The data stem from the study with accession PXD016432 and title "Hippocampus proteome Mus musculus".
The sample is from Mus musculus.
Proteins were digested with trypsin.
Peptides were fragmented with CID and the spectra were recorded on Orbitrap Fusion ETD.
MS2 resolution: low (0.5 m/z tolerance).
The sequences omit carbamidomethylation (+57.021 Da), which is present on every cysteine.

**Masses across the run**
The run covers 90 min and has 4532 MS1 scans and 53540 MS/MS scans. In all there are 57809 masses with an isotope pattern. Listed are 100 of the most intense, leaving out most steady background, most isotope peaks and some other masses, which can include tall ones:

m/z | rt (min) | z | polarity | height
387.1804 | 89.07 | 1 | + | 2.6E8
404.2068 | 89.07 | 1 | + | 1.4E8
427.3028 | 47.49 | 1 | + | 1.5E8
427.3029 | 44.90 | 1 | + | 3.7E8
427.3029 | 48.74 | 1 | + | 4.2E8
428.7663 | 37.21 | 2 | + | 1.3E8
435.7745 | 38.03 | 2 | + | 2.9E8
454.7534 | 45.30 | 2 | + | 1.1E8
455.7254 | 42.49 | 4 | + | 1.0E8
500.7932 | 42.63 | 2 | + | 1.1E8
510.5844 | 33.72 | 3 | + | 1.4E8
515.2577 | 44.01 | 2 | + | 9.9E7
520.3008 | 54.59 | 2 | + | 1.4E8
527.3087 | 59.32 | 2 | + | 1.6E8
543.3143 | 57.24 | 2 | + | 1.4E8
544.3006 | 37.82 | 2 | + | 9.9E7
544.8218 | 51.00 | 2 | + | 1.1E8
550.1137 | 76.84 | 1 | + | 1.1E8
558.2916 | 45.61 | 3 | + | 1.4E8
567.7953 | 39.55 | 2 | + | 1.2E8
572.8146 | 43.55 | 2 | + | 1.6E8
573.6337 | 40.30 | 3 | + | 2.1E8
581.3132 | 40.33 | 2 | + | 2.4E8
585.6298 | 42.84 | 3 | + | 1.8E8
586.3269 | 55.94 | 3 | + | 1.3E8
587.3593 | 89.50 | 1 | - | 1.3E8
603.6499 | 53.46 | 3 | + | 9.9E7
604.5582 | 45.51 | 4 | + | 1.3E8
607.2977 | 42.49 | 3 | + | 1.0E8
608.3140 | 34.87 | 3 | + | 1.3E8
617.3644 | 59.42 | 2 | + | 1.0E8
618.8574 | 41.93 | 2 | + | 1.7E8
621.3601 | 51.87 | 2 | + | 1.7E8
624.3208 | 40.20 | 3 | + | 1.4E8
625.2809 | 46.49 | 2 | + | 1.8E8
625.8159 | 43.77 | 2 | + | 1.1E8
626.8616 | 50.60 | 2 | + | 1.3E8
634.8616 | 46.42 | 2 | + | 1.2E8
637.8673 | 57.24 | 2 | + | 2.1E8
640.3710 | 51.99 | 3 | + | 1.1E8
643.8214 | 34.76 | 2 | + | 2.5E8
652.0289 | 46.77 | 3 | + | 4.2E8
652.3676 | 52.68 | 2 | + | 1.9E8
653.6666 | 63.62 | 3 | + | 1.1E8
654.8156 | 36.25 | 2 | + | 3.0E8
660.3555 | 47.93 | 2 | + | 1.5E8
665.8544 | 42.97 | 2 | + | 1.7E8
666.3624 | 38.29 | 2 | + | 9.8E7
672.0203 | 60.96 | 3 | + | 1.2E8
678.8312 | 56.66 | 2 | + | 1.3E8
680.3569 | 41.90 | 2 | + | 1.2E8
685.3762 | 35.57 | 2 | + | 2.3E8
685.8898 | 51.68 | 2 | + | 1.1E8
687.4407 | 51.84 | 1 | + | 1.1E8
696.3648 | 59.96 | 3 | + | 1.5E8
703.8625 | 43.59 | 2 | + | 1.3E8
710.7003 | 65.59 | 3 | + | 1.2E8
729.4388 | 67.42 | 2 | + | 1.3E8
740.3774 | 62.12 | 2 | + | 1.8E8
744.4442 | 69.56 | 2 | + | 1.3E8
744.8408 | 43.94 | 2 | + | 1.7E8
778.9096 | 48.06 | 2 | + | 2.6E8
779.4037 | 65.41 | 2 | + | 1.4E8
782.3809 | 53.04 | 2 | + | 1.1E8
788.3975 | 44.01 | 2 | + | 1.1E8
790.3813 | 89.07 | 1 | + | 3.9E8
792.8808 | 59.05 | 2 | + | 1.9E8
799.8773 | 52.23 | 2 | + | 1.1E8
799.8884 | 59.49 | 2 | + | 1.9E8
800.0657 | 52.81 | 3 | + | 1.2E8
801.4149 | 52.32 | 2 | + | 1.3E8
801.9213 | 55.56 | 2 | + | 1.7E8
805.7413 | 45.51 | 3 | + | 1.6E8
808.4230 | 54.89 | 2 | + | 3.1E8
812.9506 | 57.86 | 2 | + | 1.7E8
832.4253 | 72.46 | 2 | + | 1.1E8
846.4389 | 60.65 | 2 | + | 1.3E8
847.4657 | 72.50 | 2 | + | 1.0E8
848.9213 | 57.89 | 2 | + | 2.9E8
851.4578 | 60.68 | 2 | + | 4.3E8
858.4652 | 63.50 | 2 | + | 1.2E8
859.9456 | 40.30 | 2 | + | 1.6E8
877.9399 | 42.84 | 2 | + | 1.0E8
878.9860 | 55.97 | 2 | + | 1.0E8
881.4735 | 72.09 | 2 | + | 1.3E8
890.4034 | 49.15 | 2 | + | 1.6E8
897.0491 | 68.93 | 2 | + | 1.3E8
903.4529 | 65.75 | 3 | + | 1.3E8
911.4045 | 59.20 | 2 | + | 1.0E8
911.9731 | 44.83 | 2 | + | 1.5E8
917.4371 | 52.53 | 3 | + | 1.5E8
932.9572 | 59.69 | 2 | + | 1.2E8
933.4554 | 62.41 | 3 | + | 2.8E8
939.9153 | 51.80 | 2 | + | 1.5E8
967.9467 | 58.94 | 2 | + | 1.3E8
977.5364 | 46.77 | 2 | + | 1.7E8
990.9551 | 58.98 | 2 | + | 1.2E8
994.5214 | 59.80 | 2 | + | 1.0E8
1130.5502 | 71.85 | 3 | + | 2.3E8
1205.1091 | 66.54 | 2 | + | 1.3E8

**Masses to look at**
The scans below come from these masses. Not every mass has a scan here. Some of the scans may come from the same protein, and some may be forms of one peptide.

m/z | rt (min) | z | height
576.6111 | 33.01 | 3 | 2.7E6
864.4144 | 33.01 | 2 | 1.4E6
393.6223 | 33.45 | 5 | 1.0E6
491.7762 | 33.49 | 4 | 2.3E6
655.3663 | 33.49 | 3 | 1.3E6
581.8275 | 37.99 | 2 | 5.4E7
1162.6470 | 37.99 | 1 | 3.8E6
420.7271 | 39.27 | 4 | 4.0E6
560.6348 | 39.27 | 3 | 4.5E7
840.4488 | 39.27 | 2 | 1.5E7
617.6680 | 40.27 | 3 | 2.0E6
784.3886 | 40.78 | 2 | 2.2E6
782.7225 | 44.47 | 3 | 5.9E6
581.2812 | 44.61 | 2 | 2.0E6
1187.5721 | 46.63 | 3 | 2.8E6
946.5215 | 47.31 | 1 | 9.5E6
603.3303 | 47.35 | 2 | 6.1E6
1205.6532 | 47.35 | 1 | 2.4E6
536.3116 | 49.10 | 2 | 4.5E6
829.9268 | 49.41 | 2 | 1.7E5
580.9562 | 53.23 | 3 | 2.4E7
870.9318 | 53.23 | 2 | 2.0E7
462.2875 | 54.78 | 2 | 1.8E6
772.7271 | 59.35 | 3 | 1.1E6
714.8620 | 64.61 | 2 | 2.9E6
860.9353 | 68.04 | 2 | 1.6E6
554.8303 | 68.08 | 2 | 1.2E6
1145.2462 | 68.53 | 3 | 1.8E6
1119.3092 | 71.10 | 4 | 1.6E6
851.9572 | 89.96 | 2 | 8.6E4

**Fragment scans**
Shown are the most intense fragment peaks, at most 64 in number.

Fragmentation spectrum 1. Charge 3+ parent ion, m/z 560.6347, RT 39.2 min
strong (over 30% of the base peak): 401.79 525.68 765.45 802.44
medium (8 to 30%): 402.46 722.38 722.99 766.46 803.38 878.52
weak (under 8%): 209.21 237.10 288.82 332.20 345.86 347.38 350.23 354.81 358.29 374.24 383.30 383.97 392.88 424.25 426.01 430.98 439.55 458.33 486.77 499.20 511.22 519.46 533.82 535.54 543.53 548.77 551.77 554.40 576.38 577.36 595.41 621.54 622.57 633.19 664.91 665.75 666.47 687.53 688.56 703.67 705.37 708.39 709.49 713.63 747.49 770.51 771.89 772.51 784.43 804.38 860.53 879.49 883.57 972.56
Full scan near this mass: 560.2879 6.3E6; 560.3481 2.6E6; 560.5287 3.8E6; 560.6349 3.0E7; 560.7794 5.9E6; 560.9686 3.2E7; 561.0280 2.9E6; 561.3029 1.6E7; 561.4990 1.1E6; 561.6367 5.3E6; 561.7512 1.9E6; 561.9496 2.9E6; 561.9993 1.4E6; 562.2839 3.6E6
Call: HVLSGTLGIPEHTYR
Match probability: 99%
Annotation: {"209.21": "a2", "237.10": "b2", "288.82": "y4 2+", "383.30": "b8 2+", "401.79": "y6 2+", "576.38": "y4", "595.41": "b6", "622.57": "y11 2+", "705.37": "y5", "708.39": "b7", "722.38": "y13 2+", "747.49": "b8-H2O", "765.45": "b8", "766.46": "b8 iso1", "771.89": "y14 2+", "802.44": "y6", "803.38": "y6 iso1", "860.53": "b9-H2O", "878.52": "b9", "879.49": "b9 iso1", "972.56": "y8"}

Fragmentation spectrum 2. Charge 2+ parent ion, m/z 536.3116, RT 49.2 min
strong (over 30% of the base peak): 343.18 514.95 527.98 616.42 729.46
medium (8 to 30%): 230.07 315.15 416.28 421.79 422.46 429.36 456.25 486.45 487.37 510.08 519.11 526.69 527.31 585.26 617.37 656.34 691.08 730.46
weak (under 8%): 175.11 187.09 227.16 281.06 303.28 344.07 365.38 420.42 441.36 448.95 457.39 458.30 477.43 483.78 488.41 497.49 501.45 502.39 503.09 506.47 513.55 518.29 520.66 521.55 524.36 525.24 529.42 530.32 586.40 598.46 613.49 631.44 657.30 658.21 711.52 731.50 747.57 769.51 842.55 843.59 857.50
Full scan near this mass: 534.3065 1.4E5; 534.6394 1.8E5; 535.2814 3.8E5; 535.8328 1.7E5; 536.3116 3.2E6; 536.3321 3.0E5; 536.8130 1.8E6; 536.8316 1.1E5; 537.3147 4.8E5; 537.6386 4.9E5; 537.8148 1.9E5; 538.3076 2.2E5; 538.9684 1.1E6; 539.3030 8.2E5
Call: DVKIEALQR
Match probability: 99%
Annotation: {"175.11": "y1", "187.09": "a2", "303.28": "y2", "315.15": "a3", "343.18": "b3", "416.28": "y3", "429.36": "y7 2+", "456.25": "b4", "457.39": "b4 iso1", "487.37": "y4", "488.41": "y4 iso1", "527.31": "parent-H2O 2+", "585.26": "b5", "586.40": "b5 iso1", "616.42": "y5", "617.37": "y5 iso1", "656.34": "b6", "657.30": "b6 iso1", "729.46": "y6", "730.46": "y6 iso1", "769.51": "b7", "857.50": "y7"}

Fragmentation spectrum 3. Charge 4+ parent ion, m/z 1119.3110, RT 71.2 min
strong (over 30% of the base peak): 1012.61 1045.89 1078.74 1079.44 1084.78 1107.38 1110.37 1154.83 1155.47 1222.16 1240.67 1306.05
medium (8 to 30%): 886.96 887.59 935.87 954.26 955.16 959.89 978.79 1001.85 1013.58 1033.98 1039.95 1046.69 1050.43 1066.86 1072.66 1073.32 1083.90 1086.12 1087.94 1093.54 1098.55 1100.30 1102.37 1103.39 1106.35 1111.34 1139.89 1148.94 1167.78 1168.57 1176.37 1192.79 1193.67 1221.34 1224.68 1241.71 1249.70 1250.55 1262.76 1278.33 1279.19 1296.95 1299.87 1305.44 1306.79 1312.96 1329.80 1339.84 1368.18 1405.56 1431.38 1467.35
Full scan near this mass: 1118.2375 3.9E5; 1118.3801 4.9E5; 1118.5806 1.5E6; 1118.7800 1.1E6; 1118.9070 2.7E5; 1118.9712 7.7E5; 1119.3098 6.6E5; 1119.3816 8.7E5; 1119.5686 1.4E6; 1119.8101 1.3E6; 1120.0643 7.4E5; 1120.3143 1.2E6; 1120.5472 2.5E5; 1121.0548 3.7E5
Call: ELSHHEFFMPGLVDTHIHAPQYAFAGSNVDLPLLEWLNK with an M+1 precursor
Match probability: 70%
Annotation: {"1012.61": "y8", "1013.58": "y8 iso1", "1045.89": "b28 3+", "1078.74": "b29 3+", "1154.83": "b31 3+", "1240.67": "y10", "1241.71": "y10 iso1", "1329.80": "b23 2+", "1339.84": "y11", "1467.35": "b26 2+"}

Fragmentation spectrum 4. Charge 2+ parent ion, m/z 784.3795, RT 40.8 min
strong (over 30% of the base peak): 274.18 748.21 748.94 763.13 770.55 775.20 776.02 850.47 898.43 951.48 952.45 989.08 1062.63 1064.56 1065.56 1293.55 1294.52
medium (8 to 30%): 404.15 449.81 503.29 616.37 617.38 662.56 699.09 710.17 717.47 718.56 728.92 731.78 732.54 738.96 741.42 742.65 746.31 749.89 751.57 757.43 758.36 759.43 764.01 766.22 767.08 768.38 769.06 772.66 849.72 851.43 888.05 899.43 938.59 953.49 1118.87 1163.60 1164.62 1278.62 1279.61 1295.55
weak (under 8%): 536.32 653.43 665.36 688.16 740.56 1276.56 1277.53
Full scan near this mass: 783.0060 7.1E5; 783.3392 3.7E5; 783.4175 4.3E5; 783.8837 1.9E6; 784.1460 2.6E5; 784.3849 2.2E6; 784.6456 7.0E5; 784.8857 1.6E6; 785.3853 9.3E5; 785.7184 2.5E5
Call: CKDVLTGQEFDVR with an M+1 precursor
Match probability: 40%
Also possible: CKDVLTGQ[Deamidated]EFDVR (40%)
The extra dalton could be deamidation or an isotope peak.
Annotation for the first candidate: {"274.18": "y2", "404.15": "b3", "503.29": "b4", "536.32": "y4", "616.37": "b5", "665.36": "y5", "717.47": "b6", "757.43": "b7-NH3", "775.20": "parent-H2O 2+", "850.47": "y7", "951.48": "y8", "1064.56": "y9", "1163.60": "y10", "1276.56": "b11-NH3", "1277.53": "b11-NH3 iso1", "1278.62": "y11", "1293.55": "b11"}

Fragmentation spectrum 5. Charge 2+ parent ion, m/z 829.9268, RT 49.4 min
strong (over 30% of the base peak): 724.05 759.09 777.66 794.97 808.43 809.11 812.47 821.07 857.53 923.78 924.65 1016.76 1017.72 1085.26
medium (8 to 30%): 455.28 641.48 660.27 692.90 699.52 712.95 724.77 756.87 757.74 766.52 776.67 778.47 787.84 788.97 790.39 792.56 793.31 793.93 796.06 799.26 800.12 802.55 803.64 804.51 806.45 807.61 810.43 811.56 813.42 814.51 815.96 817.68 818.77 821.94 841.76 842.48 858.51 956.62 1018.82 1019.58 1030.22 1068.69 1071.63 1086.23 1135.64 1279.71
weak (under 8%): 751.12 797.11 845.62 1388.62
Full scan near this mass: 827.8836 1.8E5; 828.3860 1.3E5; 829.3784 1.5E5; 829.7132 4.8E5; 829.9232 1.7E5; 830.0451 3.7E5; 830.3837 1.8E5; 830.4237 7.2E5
Call: [Carbamyl]-VKDSDDVPMVLVGNK
Match probability: 40%
Annotation: {"455.28": "b4-H2O", "759.09": "y14 2+", "802.55": "b7", "821.07": "parent-H2O 2+", "857.53": "y8", "858.51": "y8 iso1", "956.62": "y9", "1071.63": "y10", "1388.62": "y13"}

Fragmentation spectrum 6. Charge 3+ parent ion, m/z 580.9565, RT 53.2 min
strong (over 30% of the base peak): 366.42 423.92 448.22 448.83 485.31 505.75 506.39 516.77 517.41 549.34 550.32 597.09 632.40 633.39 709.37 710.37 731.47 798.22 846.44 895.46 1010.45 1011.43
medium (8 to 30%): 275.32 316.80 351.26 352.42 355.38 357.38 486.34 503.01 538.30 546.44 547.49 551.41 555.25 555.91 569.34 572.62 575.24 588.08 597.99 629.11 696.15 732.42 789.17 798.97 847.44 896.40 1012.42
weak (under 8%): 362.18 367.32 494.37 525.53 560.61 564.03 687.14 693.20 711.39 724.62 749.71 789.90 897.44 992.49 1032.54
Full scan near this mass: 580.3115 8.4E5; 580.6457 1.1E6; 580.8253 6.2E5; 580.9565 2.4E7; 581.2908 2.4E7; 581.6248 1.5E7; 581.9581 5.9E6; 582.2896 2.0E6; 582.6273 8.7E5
Call: RSIQFVDWCPTGFK
Match probability: 99%
Annotation: {"275.32": "y5 2+", "316.80": "b5 2+", "351.26": "y3", "355.38": "y6 2+", "357.38": "b3 or b6-H2O 2+", "366.42": "b6 2+", "423.92": "b7 2+", "448.22": "y7 2+", "485.31": "b4", "486.34": "b4 iso1", "505.75": "y8 2+", "516.77": "b8 2+", "546.44": "y9-H2O 2+", "549.34": "y5", "550.32": "y5 iso1", "555.25": "y9 2+", "575.24": "parent-H2O 3+", "597.09": "b9 2+", "629.11": "y10 2+", "632.40": "b5", "633.39": "b5 iso1", "693.20": "y11 2+", "696.15": "b11 2+", "709.37": "y6", "710.37": "y6 iso1", "724.62": "b12 2+", "731.47": "b6", "732.42": "b6 iso1", "749.71": "y12 2+", "798.22": "b13 2+", "846.44": "b7", "847.44": "b7 iso1", "895.46": "y7", "896.40": "y7 iso1", "992.49": "y8-H2O", "1010.45": "y8", "1032.54": "b8"}

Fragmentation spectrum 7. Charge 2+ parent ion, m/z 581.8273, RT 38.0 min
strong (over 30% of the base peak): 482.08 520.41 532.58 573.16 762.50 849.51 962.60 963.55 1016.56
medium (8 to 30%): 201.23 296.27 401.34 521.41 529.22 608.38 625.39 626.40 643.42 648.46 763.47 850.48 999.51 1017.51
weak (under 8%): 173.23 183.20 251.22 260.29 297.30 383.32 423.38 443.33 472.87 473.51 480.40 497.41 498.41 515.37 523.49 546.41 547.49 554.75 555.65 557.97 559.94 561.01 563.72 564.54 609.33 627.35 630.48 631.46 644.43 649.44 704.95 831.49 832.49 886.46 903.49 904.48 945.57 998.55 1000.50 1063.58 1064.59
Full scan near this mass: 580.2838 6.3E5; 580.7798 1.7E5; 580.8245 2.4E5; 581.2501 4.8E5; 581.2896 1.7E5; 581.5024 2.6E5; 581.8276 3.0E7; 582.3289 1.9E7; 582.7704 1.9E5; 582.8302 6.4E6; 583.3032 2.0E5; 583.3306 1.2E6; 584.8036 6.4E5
Call: VTLSNQPYIK
Match probability: 99%
Annotation: {"173.23": "a2", "183.20": "b2-H2O", "201.23": "b2", "260.29": "y2", "296.27": "b3-H2O", "383.32": "b4-H2O", "401.34": "b4", "423.38": "y3", "482.08": "y8 2+", "497.41": "b5-H2O", "515.37": "b5", "520.41": "y4", "521.41": "y4 iso1", "532.58": "y9 2+", "573.16": "parent-H2O 2+", "625.39": "b6-H2O", "626.40": "b6-NH3", "627.35": "b6-NH3 iso1", "630.48": "y5-H2O", "631.46": "y5-NH3", "643.42": "b6", "644.43": "b6 iso1", "648.46": "y5", "649.44": "y5 iso1", "762.50": "y6", "763.47": "y6 iso1", "831.49": "y7-H2O", "832.49": "y7-NH3", "849.51": "y7", "850.48": "y7 iso1", "886.46": "b8-NH3", "903.49": "b8", "904.48": "b8 iso1", "945.57": "y8-NH3", "962.60": "y8", "963.55": "y8 iso1", "998.55": "b9-H2O", "999.51": "b9-NH3", "1000.50": "b9-NH3 iso1", "1016.56": "b9", "1017.51": "b9 iso1", "1063.58": "y9", "1064.59": "y9 iso1"}

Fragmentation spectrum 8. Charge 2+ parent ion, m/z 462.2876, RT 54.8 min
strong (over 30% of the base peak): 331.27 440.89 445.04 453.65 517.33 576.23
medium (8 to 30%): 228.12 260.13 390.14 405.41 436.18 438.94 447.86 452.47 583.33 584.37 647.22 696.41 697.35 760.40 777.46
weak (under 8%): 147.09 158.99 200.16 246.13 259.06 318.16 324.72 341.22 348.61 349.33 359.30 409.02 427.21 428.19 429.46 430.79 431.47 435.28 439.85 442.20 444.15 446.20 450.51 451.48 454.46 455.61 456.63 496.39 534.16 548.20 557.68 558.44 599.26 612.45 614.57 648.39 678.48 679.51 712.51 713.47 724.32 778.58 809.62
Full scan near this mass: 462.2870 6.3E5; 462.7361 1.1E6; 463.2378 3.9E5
Call: [Carbamyl]-AILSHLVK
Match probability: 75%
Annotation: {"147.09": "y1", "200.16": "a2", "228.12": "b2", "246.13": "y2", "359.30": "y3", "405.41": "y7 2+", "428.19": "b4", "453.65": "parent-H2O 2+", "496.39": "y4", "583.33": "y5", "584.37": "y5 iso1", "696.41": "y6", "697.35": "y6 iso1", "777.46": "b7", "778.58": "b7 iso1", "809.62": "y7"}

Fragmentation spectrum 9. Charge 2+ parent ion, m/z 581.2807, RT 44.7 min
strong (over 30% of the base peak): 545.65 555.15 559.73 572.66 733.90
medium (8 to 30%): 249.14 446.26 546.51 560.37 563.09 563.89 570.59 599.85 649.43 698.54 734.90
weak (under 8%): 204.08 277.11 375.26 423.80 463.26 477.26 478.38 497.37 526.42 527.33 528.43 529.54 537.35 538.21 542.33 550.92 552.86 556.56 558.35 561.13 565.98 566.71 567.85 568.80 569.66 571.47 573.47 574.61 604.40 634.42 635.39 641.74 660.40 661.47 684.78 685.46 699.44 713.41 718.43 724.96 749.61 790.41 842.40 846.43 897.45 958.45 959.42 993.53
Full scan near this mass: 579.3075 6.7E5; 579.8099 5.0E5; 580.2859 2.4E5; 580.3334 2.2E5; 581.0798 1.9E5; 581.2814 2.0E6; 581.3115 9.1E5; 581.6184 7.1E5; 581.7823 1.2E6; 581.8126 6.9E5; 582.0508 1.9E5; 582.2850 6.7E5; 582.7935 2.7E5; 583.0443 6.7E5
Call: [Carbamyl]-YLEHLSGDGK
Match probability: 80%
Annotation: {"204.08": "y2", "446.26": "y5-NH3", "463.26": "y5", "572.66": "parent-H2O 2+", "713.41": "y7", "842.40": "y8", "958.45": "b8", "959.42": "b8 iso1"}

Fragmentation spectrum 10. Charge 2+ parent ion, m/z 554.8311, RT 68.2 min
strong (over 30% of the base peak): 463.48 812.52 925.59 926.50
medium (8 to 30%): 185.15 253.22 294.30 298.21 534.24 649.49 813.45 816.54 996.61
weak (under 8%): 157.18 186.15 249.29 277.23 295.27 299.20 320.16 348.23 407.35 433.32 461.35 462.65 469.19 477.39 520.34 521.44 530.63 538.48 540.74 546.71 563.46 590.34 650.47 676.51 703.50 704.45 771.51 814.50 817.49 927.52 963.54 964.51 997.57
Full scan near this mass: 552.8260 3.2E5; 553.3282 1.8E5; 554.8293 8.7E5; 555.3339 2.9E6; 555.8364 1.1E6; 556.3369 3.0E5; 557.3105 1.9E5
Call: [Carbamyl]-EFLLIFRK
Match probability: 35%
Annotation: no ion series assigned

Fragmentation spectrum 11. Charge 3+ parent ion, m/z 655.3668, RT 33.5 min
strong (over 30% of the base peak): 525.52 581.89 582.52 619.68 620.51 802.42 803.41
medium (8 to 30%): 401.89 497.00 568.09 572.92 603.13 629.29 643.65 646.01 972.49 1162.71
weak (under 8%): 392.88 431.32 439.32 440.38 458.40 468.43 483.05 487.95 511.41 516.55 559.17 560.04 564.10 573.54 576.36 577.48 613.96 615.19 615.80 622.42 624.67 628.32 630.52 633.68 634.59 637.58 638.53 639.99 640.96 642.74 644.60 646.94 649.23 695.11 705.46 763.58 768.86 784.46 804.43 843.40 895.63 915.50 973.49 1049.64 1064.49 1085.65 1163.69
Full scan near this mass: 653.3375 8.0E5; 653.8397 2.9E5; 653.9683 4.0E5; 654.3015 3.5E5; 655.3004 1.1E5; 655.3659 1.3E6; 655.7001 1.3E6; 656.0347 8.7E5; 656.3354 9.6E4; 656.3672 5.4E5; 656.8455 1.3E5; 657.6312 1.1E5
Against scan 1, this peptide measures about 284.20 Da heavier. The peaks in common include that scan's y4, y5, y6, y6 2+ and y8. Moved by the same mass, divided by the ion's charge: that scan's b8 to 1049.64 (b10 here), b8 2+ to 525.52 (b10 2+ here), b9 to 1162.71 (b11 here).
Call: RKHVLSGTLGIPEHTYR
Match probability: 99%
Annotation: {"401.89": "y6 2+", "439.32": "y3", "440.38": "b8 2+", "497.00": "b9 2+", "525.52": "b10 2+", "572.92": "b11-H2O 2+", "576.36": "y4", "577.48": "y4 iso1", "581.89": "b11 2+", "634.59": "b5", "695.11": "b13 2+", "705.46": "y5", "802.42": "y6", "803.41": "y6 iso1", "915.50": "y7", "972.49": "y8", "973.49": "y8 iso1", "1049.64": "b10", "1085.65": "y9", "1162.71": "b11", "1163.69": "b11 iso1"}

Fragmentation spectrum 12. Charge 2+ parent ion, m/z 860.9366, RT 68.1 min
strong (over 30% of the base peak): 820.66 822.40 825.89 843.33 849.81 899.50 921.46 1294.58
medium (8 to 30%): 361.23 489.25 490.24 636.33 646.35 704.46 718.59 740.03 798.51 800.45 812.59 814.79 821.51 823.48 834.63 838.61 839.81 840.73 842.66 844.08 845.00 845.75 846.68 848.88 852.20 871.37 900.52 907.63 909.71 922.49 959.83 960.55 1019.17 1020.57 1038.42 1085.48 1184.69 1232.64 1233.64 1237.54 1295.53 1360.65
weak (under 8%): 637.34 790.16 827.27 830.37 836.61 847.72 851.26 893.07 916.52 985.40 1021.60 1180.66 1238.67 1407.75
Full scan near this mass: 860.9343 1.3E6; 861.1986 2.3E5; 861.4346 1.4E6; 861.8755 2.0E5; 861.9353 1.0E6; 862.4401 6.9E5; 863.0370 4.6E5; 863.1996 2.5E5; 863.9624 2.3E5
Call: IEALGGCVVWFGAWR
Match probability: 99%
Annotation: {"361.23": "y2", "489.25": "y4", "490.24": "y4 iso1", "636.33": "y5", "637.34": "y5 iso1", "704.46": "y12 2+", "740.03": "y13 2+", "800.45": "b8", "822.40": "y6", "823.48": "y6 iso1", "852.20": "parent-H2O 2+", "899.50": "b9", "900.52": "b9 iso1", "921.46": "y7", "922.49": "y7 iso1", "1020.57": "y8", "1021.60": "y8 iso1", "1085.48": "b10", "1180.66": "y9", "1232.64": "b11", "1233.64": "b11 iso1", "1237.54": "y10", "1238.67": "y10 iso1", "1294.58": "y11", "1295.53": "y11 iso1", "1360.65": "b13", "1407.75": "y12"}

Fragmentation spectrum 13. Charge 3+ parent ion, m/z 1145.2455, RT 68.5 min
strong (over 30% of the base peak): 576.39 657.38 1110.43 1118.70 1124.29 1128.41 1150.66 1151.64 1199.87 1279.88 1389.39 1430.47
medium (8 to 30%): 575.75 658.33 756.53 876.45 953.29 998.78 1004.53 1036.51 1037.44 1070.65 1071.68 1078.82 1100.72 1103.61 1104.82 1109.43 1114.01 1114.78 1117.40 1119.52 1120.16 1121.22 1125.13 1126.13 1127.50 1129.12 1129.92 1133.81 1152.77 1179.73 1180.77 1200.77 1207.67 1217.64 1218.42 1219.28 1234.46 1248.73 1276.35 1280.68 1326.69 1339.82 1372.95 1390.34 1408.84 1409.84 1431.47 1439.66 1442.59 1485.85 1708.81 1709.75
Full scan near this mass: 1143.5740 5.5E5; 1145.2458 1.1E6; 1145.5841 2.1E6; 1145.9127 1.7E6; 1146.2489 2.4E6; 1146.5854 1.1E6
Call: unassigned

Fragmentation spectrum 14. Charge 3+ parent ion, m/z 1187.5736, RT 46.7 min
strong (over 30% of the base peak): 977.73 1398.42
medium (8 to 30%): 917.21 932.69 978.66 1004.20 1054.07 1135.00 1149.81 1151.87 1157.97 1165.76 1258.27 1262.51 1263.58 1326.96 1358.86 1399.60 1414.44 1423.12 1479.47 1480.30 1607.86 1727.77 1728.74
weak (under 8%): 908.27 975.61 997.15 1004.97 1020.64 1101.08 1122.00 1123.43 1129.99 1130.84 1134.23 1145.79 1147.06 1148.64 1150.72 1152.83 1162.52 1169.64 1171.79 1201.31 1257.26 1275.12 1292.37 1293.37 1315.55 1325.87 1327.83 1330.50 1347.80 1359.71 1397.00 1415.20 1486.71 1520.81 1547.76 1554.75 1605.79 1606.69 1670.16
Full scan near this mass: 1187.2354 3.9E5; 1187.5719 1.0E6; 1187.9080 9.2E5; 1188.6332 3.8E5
Call: ATSDEVLQSDLSAHCIPKETDGTEGTVEIETVK with an M+1 precursor
Match probability: 85%
Annotation: {"917.21": "y17 2+", "975.61": "y9", "1122.00": "y20 2+", "1149.81": "b21 2+", "1201.31": "y22 2+", "1262.51": "y12", "1263.58": "y12 iso1", "1358.86": "y25 2+", "1423.12": "y26 2+", "1479.47": "y27 2+", "1607.86": "y15", "1727.77": "b16", "1728.74": "b16 iso1"}

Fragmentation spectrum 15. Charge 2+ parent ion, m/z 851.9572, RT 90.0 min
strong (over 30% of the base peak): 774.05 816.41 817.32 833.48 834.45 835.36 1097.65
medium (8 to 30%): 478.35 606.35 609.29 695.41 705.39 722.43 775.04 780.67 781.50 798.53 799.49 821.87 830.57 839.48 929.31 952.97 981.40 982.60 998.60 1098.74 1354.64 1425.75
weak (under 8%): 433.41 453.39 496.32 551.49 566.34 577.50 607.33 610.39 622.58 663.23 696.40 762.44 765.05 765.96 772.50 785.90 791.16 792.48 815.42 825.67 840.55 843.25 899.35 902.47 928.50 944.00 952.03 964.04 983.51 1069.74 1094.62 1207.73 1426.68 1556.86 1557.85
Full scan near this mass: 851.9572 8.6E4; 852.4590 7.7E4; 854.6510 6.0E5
Call: [Carbamyl]-LPLEILEFVQEAMK
Match probability: 85%
Annotation: {"478.35": "y4 or b4-H2O", "496.32": "b4", "606.35": "y5", "607.33": "y5 iso1", "609.29": "b5", "610.39": "b5 iso1", "705.39": "y6", "722.43": "b6", "774.05": "y13 2+", "833.48": "b7-H2O", "981.40": "y8", "998.60": "b8", "1094.62": "y9", "1097.65": "b9", "1098.74": "b9 iso1", "1354.64": "b11", "1425.75": "b12", "1426.68": "b12 iso1", "1556.86": "b13", "1557.85": "b13 iso1"}

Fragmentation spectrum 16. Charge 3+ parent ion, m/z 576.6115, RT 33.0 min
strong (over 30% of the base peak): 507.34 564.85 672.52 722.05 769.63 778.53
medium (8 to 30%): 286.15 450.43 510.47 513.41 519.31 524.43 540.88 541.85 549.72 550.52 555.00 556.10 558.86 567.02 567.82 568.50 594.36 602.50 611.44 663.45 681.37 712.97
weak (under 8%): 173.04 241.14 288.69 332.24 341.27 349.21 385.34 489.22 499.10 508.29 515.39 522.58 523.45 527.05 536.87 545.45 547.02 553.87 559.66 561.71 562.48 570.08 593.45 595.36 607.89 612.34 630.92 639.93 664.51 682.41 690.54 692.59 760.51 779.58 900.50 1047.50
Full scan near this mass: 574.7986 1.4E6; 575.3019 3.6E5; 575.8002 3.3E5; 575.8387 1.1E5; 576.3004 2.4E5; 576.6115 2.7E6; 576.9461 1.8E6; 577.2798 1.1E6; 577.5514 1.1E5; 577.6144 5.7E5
Call: TALVERDDFSSGTSSR
Match probability: 99%
Annotation: {"173.04": "b2", "286.15": "b3", "341.27": "y7 2+", "349.21": "y3", "385.34": "b4", "450.43": "y4", "489.22": "y5-H2O", "507.34": "y5", "508.29": "y5 iso1", "519.31": "y14 3+", "524.43": "b9 2+", "558.86": "b10-H2O 2+", "567.82": "b10 2+", "594.36": "y6", "595.36": "y6 iso1", "602.50": "b11-H2O 2+", "607.89": "y11 2+", "611.44": "b11 2+", "639.93": "b12 2+", "663.45": "y12-H2O 2+ or y7-H2O", "672.52": "y12 2+", "681.37": "y7", "682.41": "y7 iso1", "690.54": "b13 2+", "712.97": "y13-H2O 2+", "722.05": "y13 2+", "769.63": "y14-H2O 2+", "778.53": "y14 2+", "900.50": "b8", "1047.50": "b9"}

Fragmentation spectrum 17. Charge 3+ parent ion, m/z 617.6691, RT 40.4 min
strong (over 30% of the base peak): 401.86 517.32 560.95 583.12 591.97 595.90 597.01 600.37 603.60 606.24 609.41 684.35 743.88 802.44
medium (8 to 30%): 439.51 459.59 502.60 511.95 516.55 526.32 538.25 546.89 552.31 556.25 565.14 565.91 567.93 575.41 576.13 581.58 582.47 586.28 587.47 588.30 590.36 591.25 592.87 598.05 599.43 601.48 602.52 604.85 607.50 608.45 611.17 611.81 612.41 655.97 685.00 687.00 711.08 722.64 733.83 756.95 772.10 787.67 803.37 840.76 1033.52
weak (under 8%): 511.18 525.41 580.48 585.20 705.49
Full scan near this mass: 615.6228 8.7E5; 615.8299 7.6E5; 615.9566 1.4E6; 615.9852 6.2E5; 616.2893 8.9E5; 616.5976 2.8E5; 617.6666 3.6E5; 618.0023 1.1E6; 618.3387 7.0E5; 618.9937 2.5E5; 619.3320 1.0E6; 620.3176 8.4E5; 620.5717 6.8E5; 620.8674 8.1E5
Call: [Carbamyl]-KHVLSGTLGIPEHTYR
Match probability: 45%
Also possible: K[Carbamyl]HVLSGTLGIPEHTYR (30%)
Localization is not certain.
Annotation for the first candidate: {"401.86": "y6 2+", "525.41": "b10 2+", "560.95": "y15 3+", "576.13": "y4", "580.48": "a5", "590.36": "b5-H2O", "608.45": "b5", "611.81": "parent-H2O 3+", "705.49": "y5", "722.64": "y13 2+", "772.10": "y14 2+", "802.44": "y6", "803.37": "y6 iso1", "840.76": "y15 2+"}

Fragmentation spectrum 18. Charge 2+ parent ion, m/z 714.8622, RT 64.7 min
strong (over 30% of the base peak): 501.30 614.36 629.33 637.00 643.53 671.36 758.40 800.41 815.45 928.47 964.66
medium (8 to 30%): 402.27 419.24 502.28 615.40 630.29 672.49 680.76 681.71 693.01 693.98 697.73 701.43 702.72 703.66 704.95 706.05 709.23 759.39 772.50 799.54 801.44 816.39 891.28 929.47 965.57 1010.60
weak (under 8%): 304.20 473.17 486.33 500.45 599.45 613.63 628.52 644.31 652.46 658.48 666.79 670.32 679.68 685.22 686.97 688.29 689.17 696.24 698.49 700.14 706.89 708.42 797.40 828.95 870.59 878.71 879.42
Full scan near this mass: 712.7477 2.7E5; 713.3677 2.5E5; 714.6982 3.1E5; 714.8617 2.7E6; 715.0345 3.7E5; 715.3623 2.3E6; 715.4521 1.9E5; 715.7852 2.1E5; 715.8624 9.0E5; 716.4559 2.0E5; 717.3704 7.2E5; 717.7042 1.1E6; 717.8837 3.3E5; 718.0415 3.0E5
Call: AGSERVAEGPTQAR
Match probability: 90%
Annotation: {"473.17": "a5", "501.30": "b5", "502.28": "b5 iso1", "629.33": "y6", "630.29": "y6 iso1", "671.36": "b7", "672.49": "b7 iso1", "706.05": "parent-H2O 2+", "758.40": "y7", "759.39": "y7 iso1", "800.41": "b8", "801.44": "b8 iso1", "928.47": "y9", "929.47": "y9 iso1"}

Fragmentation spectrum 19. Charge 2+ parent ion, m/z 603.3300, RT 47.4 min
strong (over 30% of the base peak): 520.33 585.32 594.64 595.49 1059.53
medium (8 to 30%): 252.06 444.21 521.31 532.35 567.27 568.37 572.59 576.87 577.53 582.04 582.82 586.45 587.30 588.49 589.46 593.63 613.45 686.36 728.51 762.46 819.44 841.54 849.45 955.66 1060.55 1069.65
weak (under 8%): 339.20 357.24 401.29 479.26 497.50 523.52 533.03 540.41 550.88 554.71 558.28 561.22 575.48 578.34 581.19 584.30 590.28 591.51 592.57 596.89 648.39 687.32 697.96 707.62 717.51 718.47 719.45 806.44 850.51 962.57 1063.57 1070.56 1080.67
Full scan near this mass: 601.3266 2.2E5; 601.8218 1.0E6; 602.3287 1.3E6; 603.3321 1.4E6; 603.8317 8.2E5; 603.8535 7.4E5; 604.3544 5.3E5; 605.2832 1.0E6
Against scan 7, the neutral mass is about 43.01 Da heavier. Recurring here: scan 7's y4, y5, y6, y7, y8, y9 and y9 2+. Shifted by that mass: that scan's b4 to 444.21, b5 to 558.28, b6 to 686.36, b9 to 1059.53.
Call: [Carbamyl]-VTLSNQPYIK
Match probability: 90%
Annotation: {"339.20": "b3-H2O", "357.24": "b3", "444.21": "b4", "520.33": "y4", "521.31": "y4 iso1", "532.35": "y9 2+", "540.41": "b5-H2O", "558.28": "b5", "594.64": "parent-H2O 2+", "648.39": "y5", "686.36": "b6", "687.32": "b6 iso1", "762.46": "y6", "849.45": "y7", "850.51": "y7 iso1", "962.57": "y8", "1059.53": "b9", "1060.55": "b9 iso1", "1063.57": "y9"}

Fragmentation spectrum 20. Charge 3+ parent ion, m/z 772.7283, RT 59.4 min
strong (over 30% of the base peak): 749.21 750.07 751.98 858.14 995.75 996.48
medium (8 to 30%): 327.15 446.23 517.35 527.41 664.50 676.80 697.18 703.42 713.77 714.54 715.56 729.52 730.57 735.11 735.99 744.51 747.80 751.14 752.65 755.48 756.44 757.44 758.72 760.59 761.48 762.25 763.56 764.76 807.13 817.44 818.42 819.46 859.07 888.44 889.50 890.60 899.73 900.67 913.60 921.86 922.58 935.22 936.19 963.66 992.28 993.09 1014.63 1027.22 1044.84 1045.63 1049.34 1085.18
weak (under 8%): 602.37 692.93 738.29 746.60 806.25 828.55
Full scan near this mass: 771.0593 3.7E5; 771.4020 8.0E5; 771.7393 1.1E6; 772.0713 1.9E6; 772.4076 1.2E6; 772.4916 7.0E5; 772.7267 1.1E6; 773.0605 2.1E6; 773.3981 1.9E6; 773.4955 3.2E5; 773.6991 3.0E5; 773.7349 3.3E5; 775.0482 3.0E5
Call: [Carbamyl]-ALVFQPVTELKDQTDFEHR
Match probability: 35%
Annotation: {"327.15": "b3", "602.37": "b5", "692.93": "b12 2+", "703.42": "y5", "858.14": "y14 2+", "921.86": "y15 2+", "995.75": "y16 2+"}

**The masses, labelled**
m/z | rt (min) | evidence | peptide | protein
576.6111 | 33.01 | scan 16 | TALVERDDFSSGTSSR | Gpd2
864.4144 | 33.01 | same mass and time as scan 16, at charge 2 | TALVERDDFSSGTSSR | Gpd2
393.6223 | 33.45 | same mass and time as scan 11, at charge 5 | RKHVLSGTLGIPEHTYR | Thy1
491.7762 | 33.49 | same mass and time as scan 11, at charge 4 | RKHVLSGTLGIPEHTYR | Thy1
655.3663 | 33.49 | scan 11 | RKHVLSGTLGIPEHTYR | Thy1
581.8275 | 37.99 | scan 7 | VTLSNQPYIK | Thy1
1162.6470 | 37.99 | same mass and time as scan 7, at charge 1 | VTLSNQPYIK | Thy1
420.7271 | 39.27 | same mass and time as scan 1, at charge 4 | HVLSGTLGIPEHTYR | Thy1
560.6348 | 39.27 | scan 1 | HVLSGTLGIPEHTYR | Thy1
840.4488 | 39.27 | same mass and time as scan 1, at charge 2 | HVLSGTLGIPEHTYR | Thy1
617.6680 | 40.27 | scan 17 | [Carbamyl]-KHVLSGTLGIPEHTYR (only a guess) | Thy1, if the peptide is right
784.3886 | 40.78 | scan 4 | CKDVLTGQEFDVR with an M+1 precursor (only a guess) | Gpd2, if the peptide is right
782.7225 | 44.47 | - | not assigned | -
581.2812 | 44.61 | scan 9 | [Carbamyl]-YLEHLSGDGK (uncertain) | Pfkp, if the peptide is right
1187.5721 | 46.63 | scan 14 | ATSDEVLQSDLSAHCIPKETDGTEGTVEIETVK with an M+1 precursor | Ppm1e
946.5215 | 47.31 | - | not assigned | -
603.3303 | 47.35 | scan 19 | [Carbamyl]-VTLSNQPYIK | Thy1
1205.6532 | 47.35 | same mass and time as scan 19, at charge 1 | [Carbamyl]-VTLSNQPYIK | Thy1
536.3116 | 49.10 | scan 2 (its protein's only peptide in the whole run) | DVKIEALQR | Golgb1 (rests on one peptide)
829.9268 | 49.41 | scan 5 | [Carbamyl]-VKDSDDVPMVLVGNK (only a guess) | Hras (or a close relative), if the peptide is right
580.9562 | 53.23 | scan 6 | RSIQFVDWCPTGFK | Tuba1b (or a close relative)
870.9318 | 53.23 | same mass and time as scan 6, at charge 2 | RSIQFVDWCPTGFK | Tuba1b (or a close relative)
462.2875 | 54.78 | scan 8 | [Carbamyl]-AILSHLVK (uncertain) | Dmxl2 (or a close relative), if the peptide is right
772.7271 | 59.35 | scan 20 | [Carbamyl]-ALVFQPVTELKDQTDFEHR (only a guess) | Pfkm, if the peptide is right
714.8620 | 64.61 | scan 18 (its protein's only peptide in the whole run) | AGSERVAEGPTQAR | Stau1 (rests on one peptide)
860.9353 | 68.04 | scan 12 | IEALGGCVVWFGAWR | Ppm1e
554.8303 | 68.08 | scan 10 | [Carbamyl]-EFLLIFRK (only a guess) | Efhd2, if the peptide is right
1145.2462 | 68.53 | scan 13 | not assigned | -
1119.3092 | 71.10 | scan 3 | ELSHHEFFMPGLVDTHIHAPQYAFAGSNVDLPLLEWLNK with an M+1 precursor (uncertain) | Gda, if the peptide is right
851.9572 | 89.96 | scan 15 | [Carbamyl]-LPLEILEFVQEAMK | Plcb1

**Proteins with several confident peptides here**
- Scans 1, 7, 11 and 19: 3 peptides of Thy-1 membrane glycoprotein (Thy1, P01831). These scans cover residues 60-76 and 79-88 of its 162 residues. Scan 17 may belong here too.
- Scans 12 and 14: 2 peptides of Protein phosphatase 1E (Ppm1e, Q80TL0). These scans cover residues 165-197 and 375-389 of its 749 residues.